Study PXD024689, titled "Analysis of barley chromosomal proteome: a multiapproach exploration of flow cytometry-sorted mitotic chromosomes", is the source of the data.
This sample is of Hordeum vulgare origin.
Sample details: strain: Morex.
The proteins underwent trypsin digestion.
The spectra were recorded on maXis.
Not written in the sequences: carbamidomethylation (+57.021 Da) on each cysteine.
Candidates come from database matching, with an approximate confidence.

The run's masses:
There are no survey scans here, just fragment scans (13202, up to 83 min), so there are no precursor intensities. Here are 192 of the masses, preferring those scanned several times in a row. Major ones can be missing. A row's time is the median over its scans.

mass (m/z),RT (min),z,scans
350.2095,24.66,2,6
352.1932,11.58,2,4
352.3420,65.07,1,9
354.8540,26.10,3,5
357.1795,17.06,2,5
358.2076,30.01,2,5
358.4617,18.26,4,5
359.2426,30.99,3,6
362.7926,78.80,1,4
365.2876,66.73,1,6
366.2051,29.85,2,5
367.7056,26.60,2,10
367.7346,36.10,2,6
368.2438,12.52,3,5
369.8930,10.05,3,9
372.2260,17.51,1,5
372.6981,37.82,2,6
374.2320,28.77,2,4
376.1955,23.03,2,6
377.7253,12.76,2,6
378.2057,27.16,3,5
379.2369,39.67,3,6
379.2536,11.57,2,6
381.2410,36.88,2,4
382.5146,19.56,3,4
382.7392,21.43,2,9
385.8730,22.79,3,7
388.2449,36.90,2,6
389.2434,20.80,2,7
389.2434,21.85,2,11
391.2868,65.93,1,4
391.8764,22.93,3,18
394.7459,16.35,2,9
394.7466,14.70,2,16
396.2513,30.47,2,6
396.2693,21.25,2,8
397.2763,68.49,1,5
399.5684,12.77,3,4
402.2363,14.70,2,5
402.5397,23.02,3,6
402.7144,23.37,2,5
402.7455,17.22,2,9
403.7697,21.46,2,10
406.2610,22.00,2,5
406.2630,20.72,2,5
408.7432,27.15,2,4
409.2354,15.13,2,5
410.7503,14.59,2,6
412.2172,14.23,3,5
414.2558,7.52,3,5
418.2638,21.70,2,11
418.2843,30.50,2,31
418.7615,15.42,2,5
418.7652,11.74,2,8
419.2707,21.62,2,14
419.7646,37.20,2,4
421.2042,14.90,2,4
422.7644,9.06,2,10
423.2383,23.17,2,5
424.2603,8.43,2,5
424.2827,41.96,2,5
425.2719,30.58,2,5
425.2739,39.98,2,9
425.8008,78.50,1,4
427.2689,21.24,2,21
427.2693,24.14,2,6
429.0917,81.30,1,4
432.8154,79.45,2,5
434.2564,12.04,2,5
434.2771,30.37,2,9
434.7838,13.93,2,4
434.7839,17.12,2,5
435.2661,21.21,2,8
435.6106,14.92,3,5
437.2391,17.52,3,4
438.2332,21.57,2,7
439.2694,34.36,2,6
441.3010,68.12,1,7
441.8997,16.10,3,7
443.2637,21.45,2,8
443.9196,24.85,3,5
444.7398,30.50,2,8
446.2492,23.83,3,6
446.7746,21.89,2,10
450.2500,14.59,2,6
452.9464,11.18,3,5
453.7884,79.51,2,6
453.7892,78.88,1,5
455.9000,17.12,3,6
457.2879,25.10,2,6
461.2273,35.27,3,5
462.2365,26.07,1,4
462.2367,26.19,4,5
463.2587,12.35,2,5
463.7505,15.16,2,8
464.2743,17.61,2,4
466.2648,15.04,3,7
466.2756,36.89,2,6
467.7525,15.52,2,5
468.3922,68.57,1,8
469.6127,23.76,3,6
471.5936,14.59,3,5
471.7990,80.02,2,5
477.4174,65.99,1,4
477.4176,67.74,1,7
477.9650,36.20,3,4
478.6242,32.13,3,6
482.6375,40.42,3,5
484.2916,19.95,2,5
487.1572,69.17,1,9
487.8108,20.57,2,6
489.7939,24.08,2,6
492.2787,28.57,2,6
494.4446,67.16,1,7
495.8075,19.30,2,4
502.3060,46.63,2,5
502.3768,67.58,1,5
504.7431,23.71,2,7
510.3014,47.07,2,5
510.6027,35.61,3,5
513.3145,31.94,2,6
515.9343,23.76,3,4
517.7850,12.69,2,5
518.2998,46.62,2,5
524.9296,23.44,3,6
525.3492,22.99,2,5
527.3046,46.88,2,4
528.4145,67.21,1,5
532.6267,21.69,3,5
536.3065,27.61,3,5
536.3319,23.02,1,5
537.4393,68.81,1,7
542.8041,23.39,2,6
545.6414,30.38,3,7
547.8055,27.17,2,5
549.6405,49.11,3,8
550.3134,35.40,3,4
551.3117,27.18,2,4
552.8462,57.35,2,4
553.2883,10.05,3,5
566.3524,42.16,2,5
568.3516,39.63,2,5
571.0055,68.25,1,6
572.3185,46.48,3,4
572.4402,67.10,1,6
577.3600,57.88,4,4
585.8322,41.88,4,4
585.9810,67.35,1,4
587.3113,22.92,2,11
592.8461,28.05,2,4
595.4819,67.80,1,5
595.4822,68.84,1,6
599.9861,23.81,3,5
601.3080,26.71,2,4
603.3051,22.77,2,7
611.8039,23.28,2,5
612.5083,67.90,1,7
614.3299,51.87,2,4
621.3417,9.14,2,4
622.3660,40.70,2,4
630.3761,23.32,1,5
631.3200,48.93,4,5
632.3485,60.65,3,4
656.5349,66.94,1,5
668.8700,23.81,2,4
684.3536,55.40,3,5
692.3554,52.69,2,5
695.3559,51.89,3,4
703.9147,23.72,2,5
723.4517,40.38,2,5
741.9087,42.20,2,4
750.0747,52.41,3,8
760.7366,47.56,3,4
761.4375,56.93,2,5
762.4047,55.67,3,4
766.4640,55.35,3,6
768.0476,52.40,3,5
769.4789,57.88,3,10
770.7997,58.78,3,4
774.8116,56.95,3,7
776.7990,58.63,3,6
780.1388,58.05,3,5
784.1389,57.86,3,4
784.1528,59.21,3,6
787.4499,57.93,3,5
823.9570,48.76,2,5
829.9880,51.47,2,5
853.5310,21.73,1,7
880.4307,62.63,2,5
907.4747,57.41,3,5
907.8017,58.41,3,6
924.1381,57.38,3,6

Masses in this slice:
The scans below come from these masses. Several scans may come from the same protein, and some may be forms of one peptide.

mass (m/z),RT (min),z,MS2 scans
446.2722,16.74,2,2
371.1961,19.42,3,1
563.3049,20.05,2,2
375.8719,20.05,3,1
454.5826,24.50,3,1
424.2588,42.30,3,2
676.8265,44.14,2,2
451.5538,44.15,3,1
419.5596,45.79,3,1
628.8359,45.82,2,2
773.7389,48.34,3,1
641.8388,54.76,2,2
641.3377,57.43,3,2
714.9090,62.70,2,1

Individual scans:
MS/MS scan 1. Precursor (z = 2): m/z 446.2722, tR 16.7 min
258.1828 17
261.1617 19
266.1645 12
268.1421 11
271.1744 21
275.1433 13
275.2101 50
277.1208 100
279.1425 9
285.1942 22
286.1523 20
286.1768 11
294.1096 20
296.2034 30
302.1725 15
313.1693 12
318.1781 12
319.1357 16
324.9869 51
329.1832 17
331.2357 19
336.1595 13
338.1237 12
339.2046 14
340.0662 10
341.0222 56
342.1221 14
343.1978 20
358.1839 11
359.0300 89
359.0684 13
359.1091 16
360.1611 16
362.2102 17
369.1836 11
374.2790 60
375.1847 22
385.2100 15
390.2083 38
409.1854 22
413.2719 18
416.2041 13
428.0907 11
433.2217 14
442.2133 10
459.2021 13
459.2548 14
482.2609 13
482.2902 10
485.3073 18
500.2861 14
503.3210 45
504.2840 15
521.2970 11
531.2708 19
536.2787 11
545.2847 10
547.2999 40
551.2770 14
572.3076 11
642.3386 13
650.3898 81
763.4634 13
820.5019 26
Best match: AGLFEVKK
Confidence: 95%
Protein: T-complex protein 1 subunit gamma (LOC123413238, A0A8I6YP10)
Peaks accounted for: y2 275.2101 | y3 374.2790 | y4 503.3210 | y5 650.3898 | y7 820.5019 | y2-NH3 258.1828 | y4-H2O 485.3073 | int. FEVK 504.2840

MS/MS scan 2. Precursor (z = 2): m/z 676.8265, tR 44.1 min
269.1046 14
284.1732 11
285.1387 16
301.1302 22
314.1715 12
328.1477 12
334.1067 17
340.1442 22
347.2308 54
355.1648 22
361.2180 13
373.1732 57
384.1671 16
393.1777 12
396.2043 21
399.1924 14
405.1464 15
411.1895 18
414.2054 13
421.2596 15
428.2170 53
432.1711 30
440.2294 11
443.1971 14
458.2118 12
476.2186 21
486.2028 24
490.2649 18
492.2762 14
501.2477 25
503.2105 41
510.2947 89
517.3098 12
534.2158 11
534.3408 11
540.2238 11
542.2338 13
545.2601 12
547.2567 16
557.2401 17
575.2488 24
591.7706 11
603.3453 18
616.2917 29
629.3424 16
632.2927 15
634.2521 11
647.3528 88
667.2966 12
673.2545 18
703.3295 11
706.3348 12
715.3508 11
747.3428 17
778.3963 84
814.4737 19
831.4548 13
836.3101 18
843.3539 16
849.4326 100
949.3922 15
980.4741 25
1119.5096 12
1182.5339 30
Best match: GLSDMAMHYLSK
Confidence: 99%
Protein: T-complex protein 1 subunit gamma (LOC123413238, A0A8I6YP10)
Peaks accounted for: y3 347.2308 | y4 510.2947 | y5 647.3528 | y6 778.3963 | y7 849.4326 | y8 980.4741 | y10 1182.5339 | y10++ 591.7706 | b4 373.1732 | b6 575.2488 | b8 843.3539 | b10 1119.5096 | y5-H2O 629.3424 | b4-H2O 355.1648 | b5-H2O 486.2028 | b6-H2O 557.2401 | a6 547.2567 | int. HY 301.1302 | int. SDM 334.1067 | int. AMH 340.1442 | int. SDMA 405.1464 | int. MHY 432.1711 | int. HYLS 501.2477 | int. AMHY 503.2105 | int. MHYL 545.2601

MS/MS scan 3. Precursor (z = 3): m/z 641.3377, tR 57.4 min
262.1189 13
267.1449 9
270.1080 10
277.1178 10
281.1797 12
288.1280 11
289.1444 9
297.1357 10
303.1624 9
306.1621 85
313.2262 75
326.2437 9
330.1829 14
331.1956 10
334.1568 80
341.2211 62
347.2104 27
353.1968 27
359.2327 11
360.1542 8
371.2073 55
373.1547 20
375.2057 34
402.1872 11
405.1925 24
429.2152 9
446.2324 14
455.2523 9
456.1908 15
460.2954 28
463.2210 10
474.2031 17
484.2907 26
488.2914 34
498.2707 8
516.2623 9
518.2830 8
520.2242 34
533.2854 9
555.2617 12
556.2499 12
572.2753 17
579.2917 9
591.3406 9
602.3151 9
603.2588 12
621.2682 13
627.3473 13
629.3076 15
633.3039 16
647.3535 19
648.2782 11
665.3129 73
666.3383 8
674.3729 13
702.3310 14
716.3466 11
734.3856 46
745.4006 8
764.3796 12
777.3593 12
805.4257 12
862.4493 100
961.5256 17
Best match: GGLIFWADTVGASYIHSK
Confidence: 99%
Protein: Predicted protein (F2DDH4)
Peaks accounted for: y3 371.2073 | y4 484.2907 | y5 647.3535 | y6 734.3856 | y7 805.4257 | y8 862.4493 | y9 961.5256 | b4 341.2211 | b5 488.2914 | b6 674.3729 | b7 745.4006 | y3-H2O 353.1968 | a4 313.2262 | a5 460.2954 | int. WAD 373.1547 | int. FWA 405.1925 | int. WADT 474.2031 | int. IFWA 518.2830 | int. FWAD 520.2242

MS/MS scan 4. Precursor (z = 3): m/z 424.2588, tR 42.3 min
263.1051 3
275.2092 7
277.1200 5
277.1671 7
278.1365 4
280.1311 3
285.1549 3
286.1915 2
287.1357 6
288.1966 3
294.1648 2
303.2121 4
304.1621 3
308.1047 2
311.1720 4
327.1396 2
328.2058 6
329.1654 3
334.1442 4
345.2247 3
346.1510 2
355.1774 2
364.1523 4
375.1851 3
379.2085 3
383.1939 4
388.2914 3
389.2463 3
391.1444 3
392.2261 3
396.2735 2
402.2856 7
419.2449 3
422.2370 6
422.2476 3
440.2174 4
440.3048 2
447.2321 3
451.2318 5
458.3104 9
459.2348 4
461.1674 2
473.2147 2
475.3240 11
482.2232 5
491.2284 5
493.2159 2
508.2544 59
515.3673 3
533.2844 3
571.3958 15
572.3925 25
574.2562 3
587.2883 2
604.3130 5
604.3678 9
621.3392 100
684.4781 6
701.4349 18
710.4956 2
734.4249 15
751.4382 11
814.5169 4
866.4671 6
Best match: TIAGNLEGLVKR
Confidence: 90%
Protein: Predicted protein (F2DDH4)
Peaks accounted for: y2 303.2121 | y3 402.2856 | y4 515.3673 | y5 572.3925 | y6 701.4349 | y7 814.5169 | y2-NH3 286.1915 | b5-NH3 440.2174

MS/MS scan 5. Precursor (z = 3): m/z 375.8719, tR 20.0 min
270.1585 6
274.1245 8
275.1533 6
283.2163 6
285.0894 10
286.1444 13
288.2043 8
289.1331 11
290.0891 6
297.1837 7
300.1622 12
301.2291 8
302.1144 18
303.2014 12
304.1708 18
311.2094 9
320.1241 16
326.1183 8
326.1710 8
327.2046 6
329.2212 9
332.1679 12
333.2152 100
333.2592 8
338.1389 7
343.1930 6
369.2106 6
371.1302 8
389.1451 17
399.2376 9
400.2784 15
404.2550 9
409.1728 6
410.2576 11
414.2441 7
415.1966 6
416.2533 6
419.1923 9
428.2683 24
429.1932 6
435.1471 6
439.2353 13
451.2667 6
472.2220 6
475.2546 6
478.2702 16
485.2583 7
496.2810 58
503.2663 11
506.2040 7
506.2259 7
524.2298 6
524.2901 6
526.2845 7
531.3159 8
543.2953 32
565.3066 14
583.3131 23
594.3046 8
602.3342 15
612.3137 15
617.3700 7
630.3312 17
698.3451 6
Best match: KIWDSYSVK
Confidence: 95%
Protein: T-complex protein 1 subunit gamma (LOC123413238, A0A8I6YP10)
Peaks accounted for: y3 333.2152 | y4 496.2810 | y5 583.3131 | y6 698.3451 | b3 428.2683 | b4 543.2953 | b5 630.3312 | y4-H2O 478.2702 | y5-H2O 565.3066 | b3-H2O 410.2576 | b5-H2O 612.3137 | a3 400.2784 | a5 602.3342 | int. WD 302.1144 | int. SYS-H2O 320.1241 | int. SYS 338.1389

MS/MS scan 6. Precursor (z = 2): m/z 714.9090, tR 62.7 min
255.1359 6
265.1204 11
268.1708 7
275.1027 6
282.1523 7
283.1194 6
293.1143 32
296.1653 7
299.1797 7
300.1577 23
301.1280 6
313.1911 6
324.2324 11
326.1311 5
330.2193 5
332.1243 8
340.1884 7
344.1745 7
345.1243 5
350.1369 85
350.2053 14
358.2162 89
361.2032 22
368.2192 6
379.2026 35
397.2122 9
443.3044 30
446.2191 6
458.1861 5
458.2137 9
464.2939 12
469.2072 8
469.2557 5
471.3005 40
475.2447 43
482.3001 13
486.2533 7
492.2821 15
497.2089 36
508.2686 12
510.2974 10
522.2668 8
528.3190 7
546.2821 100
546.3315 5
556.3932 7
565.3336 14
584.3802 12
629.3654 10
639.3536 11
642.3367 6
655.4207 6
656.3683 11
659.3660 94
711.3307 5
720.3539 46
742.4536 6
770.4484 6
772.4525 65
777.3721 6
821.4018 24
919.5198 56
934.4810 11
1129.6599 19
Best match: EGLPLFILANWR
Confidence: 99%
Protein: Chloroplast acetyl-CoA carboxylase (LOC123424503, A0A5C1YV39)
Peaks accounted for: y2 361.2032 | y3 475.2447 | y4 546.2821 | y5 659.3660 | y6 772.4525 | y7 919.5198 | y9 1129.6599 | y9++ 565.3336 | b3 300.1577 | b4 397.2122 | b5 510.2974 | b7 770.4484 | y2-NH3 344.1745 | y3-NH3 458.2137 | y5-NH3 642.3367 | b4-H2O 379.2026 | b5-H2O 492.2821 | b6-H2O 639.3536 | a5 482.3001 | a7 742.4536 | int. LPL 324.2324 | int. PLF 358.2162 | int. LPLF 471.3005 | int. PLFILA 655.4207

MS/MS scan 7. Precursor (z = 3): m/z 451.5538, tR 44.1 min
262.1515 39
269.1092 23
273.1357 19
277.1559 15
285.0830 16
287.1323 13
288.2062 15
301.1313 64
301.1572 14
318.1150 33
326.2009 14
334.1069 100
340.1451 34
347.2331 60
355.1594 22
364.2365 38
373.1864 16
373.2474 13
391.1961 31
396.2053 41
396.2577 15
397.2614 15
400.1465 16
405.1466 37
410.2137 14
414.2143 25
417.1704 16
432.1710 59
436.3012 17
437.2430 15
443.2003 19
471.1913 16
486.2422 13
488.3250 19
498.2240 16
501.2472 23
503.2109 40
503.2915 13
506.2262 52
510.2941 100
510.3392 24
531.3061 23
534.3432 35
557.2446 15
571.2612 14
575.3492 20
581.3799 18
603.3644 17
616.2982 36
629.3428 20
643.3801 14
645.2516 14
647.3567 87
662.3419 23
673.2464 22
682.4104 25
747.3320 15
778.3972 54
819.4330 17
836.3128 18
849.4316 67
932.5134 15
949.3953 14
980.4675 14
Same neutral mass as scan 2, in a different charge state and at about the same time. Shared peaks include that scan's y3, y4, y5, y6, y7 and y8.
Best match: GLSDMAMHYLSK
Confidence: 99%
Protein: T-complex protein 1 subunit gamma (LOC123413238, A0A8I6YP10)
Peaks accounted for: y3 347.2331 | y4 510.2941 | y5 647.3567 | y6 778.3972 | y7 849.4316 | y8 980.4675 | y5-H2O 629.3428 | b4-H2O 355.1594 | b6-H2O 557.2446 | int. DMA 318.1150 | int. SDM 334.1069 | int. AMH 340.1451 | int. SDMA 405.1466 | int. HYL 414.2143 | int. MHY 432.1710 | int. HYLS 501.2472 | int. AMHY 503.2109

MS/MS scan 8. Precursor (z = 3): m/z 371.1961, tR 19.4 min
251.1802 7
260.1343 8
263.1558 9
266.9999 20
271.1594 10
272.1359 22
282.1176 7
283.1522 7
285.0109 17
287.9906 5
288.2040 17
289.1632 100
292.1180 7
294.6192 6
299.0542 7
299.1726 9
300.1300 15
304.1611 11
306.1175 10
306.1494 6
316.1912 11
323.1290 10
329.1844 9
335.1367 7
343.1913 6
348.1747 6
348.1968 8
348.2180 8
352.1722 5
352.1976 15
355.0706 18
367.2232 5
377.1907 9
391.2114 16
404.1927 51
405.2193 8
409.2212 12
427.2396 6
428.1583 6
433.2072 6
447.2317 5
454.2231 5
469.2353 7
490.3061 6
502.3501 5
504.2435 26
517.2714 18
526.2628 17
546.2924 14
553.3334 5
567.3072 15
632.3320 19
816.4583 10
Best match: IHTGWLDNR
Confidence: 99%
Protein: Chloroplast acetyl-CoA carboxylase (LOC123424503, A0A5C1YV39)
Peaks accounted for: y2 289.1632 | y3 404.1927 | y4 517.2714 | b3 352.1976 | b4 409.2212 | b8++ 469.2353 | y2-NH3 272.1359 | b4-H2O 391.2114

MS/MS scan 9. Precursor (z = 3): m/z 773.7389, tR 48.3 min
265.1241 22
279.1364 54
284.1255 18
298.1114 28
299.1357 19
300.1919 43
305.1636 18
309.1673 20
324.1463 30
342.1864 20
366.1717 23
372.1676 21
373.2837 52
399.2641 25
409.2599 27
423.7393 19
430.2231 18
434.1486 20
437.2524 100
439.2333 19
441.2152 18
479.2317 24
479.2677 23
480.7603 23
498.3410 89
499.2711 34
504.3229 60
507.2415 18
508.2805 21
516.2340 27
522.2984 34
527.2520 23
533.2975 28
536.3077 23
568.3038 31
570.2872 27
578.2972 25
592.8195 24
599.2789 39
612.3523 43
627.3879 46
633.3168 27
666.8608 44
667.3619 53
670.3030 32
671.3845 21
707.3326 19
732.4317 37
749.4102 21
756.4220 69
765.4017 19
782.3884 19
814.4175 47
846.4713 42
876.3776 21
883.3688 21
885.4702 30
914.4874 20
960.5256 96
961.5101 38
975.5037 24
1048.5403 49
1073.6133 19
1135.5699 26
Best match: HTFLLSDEKLSYEEEPLLR
Confidence: 99%
Protein: Chloroplast acetyl-CoA carboxylase (LOC123424503, A0A5C1YV39)
Peaks accounted for: y4 498.3410 | y5 627.3879 | y6 756.4220 | y7 885.4702 | y8 1048.5403 | y9 1135.5699 | b4 499.2711 | b5 612.3523 | b7 814.4175 | b10++ 592.8195 | b13++ 782.3884

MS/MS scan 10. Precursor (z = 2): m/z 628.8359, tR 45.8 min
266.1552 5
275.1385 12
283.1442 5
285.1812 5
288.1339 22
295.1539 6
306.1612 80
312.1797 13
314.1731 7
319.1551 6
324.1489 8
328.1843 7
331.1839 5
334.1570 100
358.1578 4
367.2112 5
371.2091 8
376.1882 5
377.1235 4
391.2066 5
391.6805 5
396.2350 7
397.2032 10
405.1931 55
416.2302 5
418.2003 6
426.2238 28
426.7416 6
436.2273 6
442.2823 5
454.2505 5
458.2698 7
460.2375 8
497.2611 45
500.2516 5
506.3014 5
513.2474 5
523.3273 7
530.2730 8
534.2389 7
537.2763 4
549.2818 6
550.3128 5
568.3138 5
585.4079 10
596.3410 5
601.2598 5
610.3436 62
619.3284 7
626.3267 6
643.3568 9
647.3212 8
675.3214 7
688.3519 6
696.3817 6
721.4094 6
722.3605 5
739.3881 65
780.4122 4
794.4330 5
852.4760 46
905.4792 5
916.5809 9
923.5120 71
Best match: FWALEIANHR
Confidence: 99%
Protein: Predicted protein (F2DDH4)
Peaks accounted for: y2 312.1797 | y3 426.2238 | y4 497.2611 | y5 610.3436 | y6 739.3881 | y7 852.4760 | y7++ 426.7416 | y8 923.5120 | b2 334.1570 | b3 405.1931 | b5 647.3212 | y2-NH3 295.1539 | y6-NH3 722.3605 | a2 306.1612 | a5 619.3284 | int. ALE 314.1731 | int. WAL 371.2091 | int. WALE 500.2516

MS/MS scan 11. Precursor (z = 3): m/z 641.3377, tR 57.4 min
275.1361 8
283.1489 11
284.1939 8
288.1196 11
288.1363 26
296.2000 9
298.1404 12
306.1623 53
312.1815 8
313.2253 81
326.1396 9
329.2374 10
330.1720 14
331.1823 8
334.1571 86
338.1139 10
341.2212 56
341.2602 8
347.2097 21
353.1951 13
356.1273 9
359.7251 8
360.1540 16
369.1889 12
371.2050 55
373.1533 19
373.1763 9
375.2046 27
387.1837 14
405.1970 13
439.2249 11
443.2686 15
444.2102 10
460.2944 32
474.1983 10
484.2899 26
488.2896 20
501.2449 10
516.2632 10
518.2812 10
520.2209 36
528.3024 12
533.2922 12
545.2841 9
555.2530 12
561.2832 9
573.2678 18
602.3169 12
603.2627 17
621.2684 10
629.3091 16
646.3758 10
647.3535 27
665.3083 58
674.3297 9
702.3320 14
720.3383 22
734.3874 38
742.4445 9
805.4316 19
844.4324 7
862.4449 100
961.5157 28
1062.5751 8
Same precursor as scan 3 and at about the same time. The peaks in common include that scan's b5, y3, y4, y5, y6, y7, y8 and y9.
Best match: GGLIFWADTVGASYIHSK
Confidence: 99%
Protein: Predicted protein (F2DDH4)
Peaks accounted for: y3 371.2050 | y4 484.2899 | y5 647.3535 | y6 734.3874 | y7 805.4316 | y8 862.4449 | y9 961.5157 | y10 1062.5751 | b4 341.2212 | b5 488.2896 | y3-H2O 353.1951 | y8-H2O 844.4324 | a4 313.2253 | a5 460.2944 | int. ADT 288.1196 | int. WAD 373.1533 | int. DTVG 373.1763 | int. FWA 405.1970 | int. WADT 474.1983 | int. SYIH 501.2449 | int. IFWA 518.2812 | int. FWAD 520.2209

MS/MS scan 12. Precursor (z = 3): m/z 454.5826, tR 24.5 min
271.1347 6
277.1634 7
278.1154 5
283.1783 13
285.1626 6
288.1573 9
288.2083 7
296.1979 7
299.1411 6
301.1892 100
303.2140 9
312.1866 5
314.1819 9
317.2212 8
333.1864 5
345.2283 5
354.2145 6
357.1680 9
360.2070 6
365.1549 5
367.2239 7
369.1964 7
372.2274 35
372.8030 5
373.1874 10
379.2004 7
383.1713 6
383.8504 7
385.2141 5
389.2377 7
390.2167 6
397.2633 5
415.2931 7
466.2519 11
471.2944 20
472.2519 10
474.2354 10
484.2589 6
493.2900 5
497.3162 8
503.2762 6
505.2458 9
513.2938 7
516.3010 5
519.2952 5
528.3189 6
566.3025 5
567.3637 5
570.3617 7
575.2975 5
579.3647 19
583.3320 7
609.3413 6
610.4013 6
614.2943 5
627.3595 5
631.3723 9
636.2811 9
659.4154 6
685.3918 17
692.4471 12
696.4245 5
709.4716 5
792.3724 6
Best match: GVMFNKDVVAPGK
Confidence: 90%
Protein: T-complex protein 1 subunit gamma (LOC123413238, A0A8I6YP10)
Peaks accounted for: y3 301.1892 | y4 372.2274 | y5 471.2944 | y6 570.3617 | y7 685.3918 | b7 792.3724 | y3-H2O 283.1783 | y4-H2O 354.2145 | int. FNK 390.2167 | int. FNKD 505.2458

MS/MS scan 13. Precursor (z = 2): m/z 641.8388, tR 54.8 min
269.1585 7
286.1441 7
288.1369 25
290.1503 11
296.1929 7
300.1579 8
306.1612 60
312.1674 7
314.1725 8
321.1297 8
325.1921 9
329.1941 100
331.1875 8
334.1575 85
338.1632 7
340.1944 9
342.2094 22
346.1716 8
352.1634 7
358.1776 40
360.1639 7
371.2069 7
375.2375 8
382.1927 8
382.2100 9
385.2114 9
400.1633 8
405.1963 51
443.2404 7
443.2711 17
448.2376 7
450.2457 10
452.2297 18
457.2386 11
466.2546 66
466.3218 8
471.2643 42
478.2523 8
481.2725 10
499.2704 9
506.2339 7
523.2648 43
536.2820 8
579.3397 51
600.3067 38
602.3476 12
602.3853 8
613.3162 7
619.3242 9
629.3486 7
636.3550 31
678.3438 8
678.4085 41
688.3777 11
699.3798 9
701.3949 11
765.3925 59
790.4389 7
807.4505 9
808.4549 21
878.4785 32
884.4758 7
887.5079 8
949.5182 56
Best match: FWALEIANYR
Confidence: 99%
Protein: a variant or close relative of Predicted protein (F2DDH4)
Peaks accounted for: y3 452.2297 | y4 523.2648 | y5 636.3550 | y6 765.3925 | y7 878.4785 | y8 949.5182 | b2 334.1575 | b3 405.1963 | y4-NH3 506.2339 | y5-NH3 619.3242 | y8-H2O++ 466.2546 | a2 306.1612 | int. ALE 314.1725

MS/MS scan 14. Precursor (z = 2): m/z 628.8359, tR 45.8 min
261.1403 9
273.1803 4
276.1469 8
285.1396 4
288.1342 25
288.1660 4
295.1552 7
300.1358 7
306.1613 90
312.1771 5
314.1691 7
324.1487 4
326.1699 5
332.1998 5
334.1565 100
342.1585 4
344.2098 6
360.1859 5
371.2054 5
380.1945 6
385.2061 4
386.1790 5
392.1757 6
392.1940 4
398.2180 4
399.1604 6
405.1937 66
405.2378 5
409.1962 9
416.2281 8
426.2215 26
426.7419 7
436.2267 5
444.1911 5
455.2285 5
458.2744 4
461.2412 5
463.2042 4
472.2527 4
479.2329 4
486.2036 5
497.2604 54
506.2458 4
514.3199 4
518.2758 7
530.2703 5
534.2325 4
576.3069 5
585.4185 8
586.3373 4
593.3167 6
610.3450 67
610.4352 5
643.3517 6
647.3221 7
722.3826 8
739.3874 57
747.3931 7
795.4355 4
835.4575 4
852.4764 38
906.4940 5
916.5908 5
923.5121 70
Same precursor as scan 10 and at about the same time. The peaks in common include scan 10's y2, y3, y4, y5, y6, y7, y7++ and y8.
Best match: FWALEIANHR
Confidence: 99%
Protein: Predicted protein (F2DDH4)
Peaks accounted for: y2 312.1771 | y3 426.2215 | y4 497.2604 | y5 610.3450 | y6 739.3874 | y7 852.4764 | y7++ 426.7419 | y8 923.5121 | b2 334.1565 | b3 405.1937 | b4 518.2758 | b5 647.3221 | y2-NH3 295.1552 | y3-NH3 409.1962 | y5-NH3 593.3167 | a2 306.1613

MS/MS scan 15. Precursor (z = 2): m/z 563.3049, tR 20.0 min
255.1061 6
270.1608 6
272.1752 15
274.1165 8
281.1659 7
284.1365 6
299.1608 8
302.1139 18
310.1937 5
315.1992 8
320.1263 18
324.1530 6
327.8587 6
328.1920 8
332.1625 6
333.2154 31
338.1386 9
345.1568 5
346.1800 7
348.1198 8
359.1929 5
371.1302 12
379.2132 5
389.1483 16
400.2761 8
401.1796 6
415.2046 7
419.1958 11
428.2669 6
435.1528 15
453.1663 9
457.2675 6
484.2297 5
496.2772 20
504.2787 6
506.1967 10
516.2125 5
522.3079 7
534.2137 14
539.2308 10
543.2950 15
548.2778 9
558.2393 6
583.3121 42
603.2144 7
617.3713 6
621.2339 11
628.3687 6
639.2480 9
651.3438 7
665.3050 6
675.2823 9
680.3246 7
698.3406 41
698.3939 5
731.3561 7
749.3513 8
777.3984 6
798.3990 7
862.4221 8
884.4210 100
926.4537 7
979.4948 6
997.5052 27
The same neutral mass as scan 5, at another charge and at about the same time. Recurring here: scan 5's b3, b4, y3, y4, y5 and y6.
Best match: KIWDSYSVK
Confidence: 99%
Protein: T-complex protein 1 subunit gamma (LOC123413238, A0A8I6YP10)
Peaks accounted for: y3 333.2154 | y4 496.2772 | y5 583.3121 | y6 698.3406 | y7 884.4210 | y8 997.5052 | b3 428.2669 | b4 543.2950 | b8 979.4948 | y6-H2O 680.3246 | b7-H2O 862.4221 | a3 400.2761 | int. WD 302.1139 | int. SYS-H2O 320.1263 | int. SYS 338.1386 | int. WDS 389.1483 | int. DSYS 453.1663

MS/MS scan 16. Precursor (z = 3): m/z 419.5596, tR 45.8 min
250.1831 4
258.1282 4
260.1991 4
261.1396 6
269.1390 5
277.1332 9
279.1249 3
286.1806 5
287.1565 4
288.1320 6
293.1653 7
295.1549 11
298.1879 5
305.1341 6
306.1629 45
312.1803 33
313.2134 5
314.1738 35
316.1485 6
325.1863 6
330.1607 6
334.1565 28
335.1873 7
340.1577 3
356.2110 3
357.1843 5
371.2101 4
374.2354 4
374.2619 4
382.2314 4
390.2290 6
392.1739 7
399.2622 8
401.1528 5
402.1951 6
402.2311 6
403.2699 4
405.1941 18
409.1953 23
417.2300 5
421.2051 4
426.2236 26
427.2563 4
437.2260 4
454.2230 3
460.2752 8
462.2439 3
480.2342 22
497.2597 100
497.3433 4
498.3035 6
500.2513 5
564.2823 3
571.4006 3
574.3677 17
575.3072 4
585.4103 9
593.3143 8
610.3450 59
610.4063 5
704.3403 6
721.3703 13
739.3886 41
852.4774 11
The same neutral mass as scan 10, in a different charge state and at about the same time. Recurring here: that scan's b2, b3, y2, y3, y4, y5, y6 and y7.
Best match: FWALEIANHR
Confidence: 99%
Protein: Predicted protein (F2DDH4)
Peaks accounted for: y2 312.1803 | y3 426.2236 | y4 497.2597 | y5 610.3450 | y6 739.3886 | y7 852.4774 | b2 334.1565 | b3 405.1941 | y2-NH3 295.1549 | y3-NH3 409.1953 | y4-NH3 480.2342 | y5-NH3 593.3143 | b2-H2O 316.1485 | a2 306.1629 | int. ALE 314.1738 | int. WAL 371.2101 | int. ALEI 427.2563 | int. WALE 500.2513

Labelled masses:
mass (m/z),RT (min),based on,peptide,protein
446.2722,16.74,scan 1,AGLFEVKK,T-complex protein 1 subunit gamma (A0A8I6YP10)
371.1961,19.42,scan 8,IHTGWLDNR,Chloroplast acetyl-CoA carboxylase (A0A5C1YV39)
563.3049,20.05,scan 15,KIWDSYSVK,T-complex protein 1 subunit gamma (A0A8I6YP10)
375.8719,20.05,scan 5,KIWDSYSVK,T-complex protein 1 subunit gamma (A0A8I6YP10)
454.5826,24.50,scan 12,GVMFNKDVVAPGK,T-complex protein 1 subunit gamma (A0A8I6YP10)
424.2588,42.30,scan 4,TIAGNLEGLVKR,Predicted protein (F2DDH4)
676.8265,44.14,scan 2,GLSDMAMHYLSK,T-complex protein 1 subunit gamma (A0A8I6YP10)
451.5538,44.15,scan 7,GLSDMAMHYLSK,T-complex protein 1 subunit gamma (A0A8I6YP10)
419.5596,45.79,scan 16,FWALEIANHR,Predicted protein (F2DDH4)
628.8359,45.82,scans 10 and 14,FWALEIANHR,Predicted protein (F2DDH4)
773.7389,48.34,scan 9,HTFLLSDEKLSYEEEPLLR,Chloroplast acetyl-CoA carboxylase (A0A5C1YV39)
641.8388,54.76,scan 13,FWALEIANYR,a variant or close relative of Predicted protein (F2DDH4)
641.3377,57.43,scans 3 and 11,GGLIFWADTVGASYIHSK,Predicted protein (F2DDH4)
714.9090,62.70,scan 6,EGLPLFILANWR,Chloroplast acetyl-CoA carboxylase (A0A5C1YV39)

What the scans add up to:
- Scans 1, 2, 5, 7, 12 and 15: 4 peptides of T-complex protein 1 subunit gamma (LOC123413238, A0A8I6YP10). These scans cover residues 218-230, 297-308, 349-356 and 496-504 of its 558 residues.
- Scans 3, 4, 10, 11, 13, 14 and 16: 4 peptides of Predicted protein (F2DDH4) or of its close relatives.
- Scans 6, 8 and 9: 3 peptides of Chloroplast acetyl-CoA carboxylase (LOC123424503, A0A5C1YV39). These scans cover residues 628-636, 1299-1317 and 2005-2016 of its 2311 residues.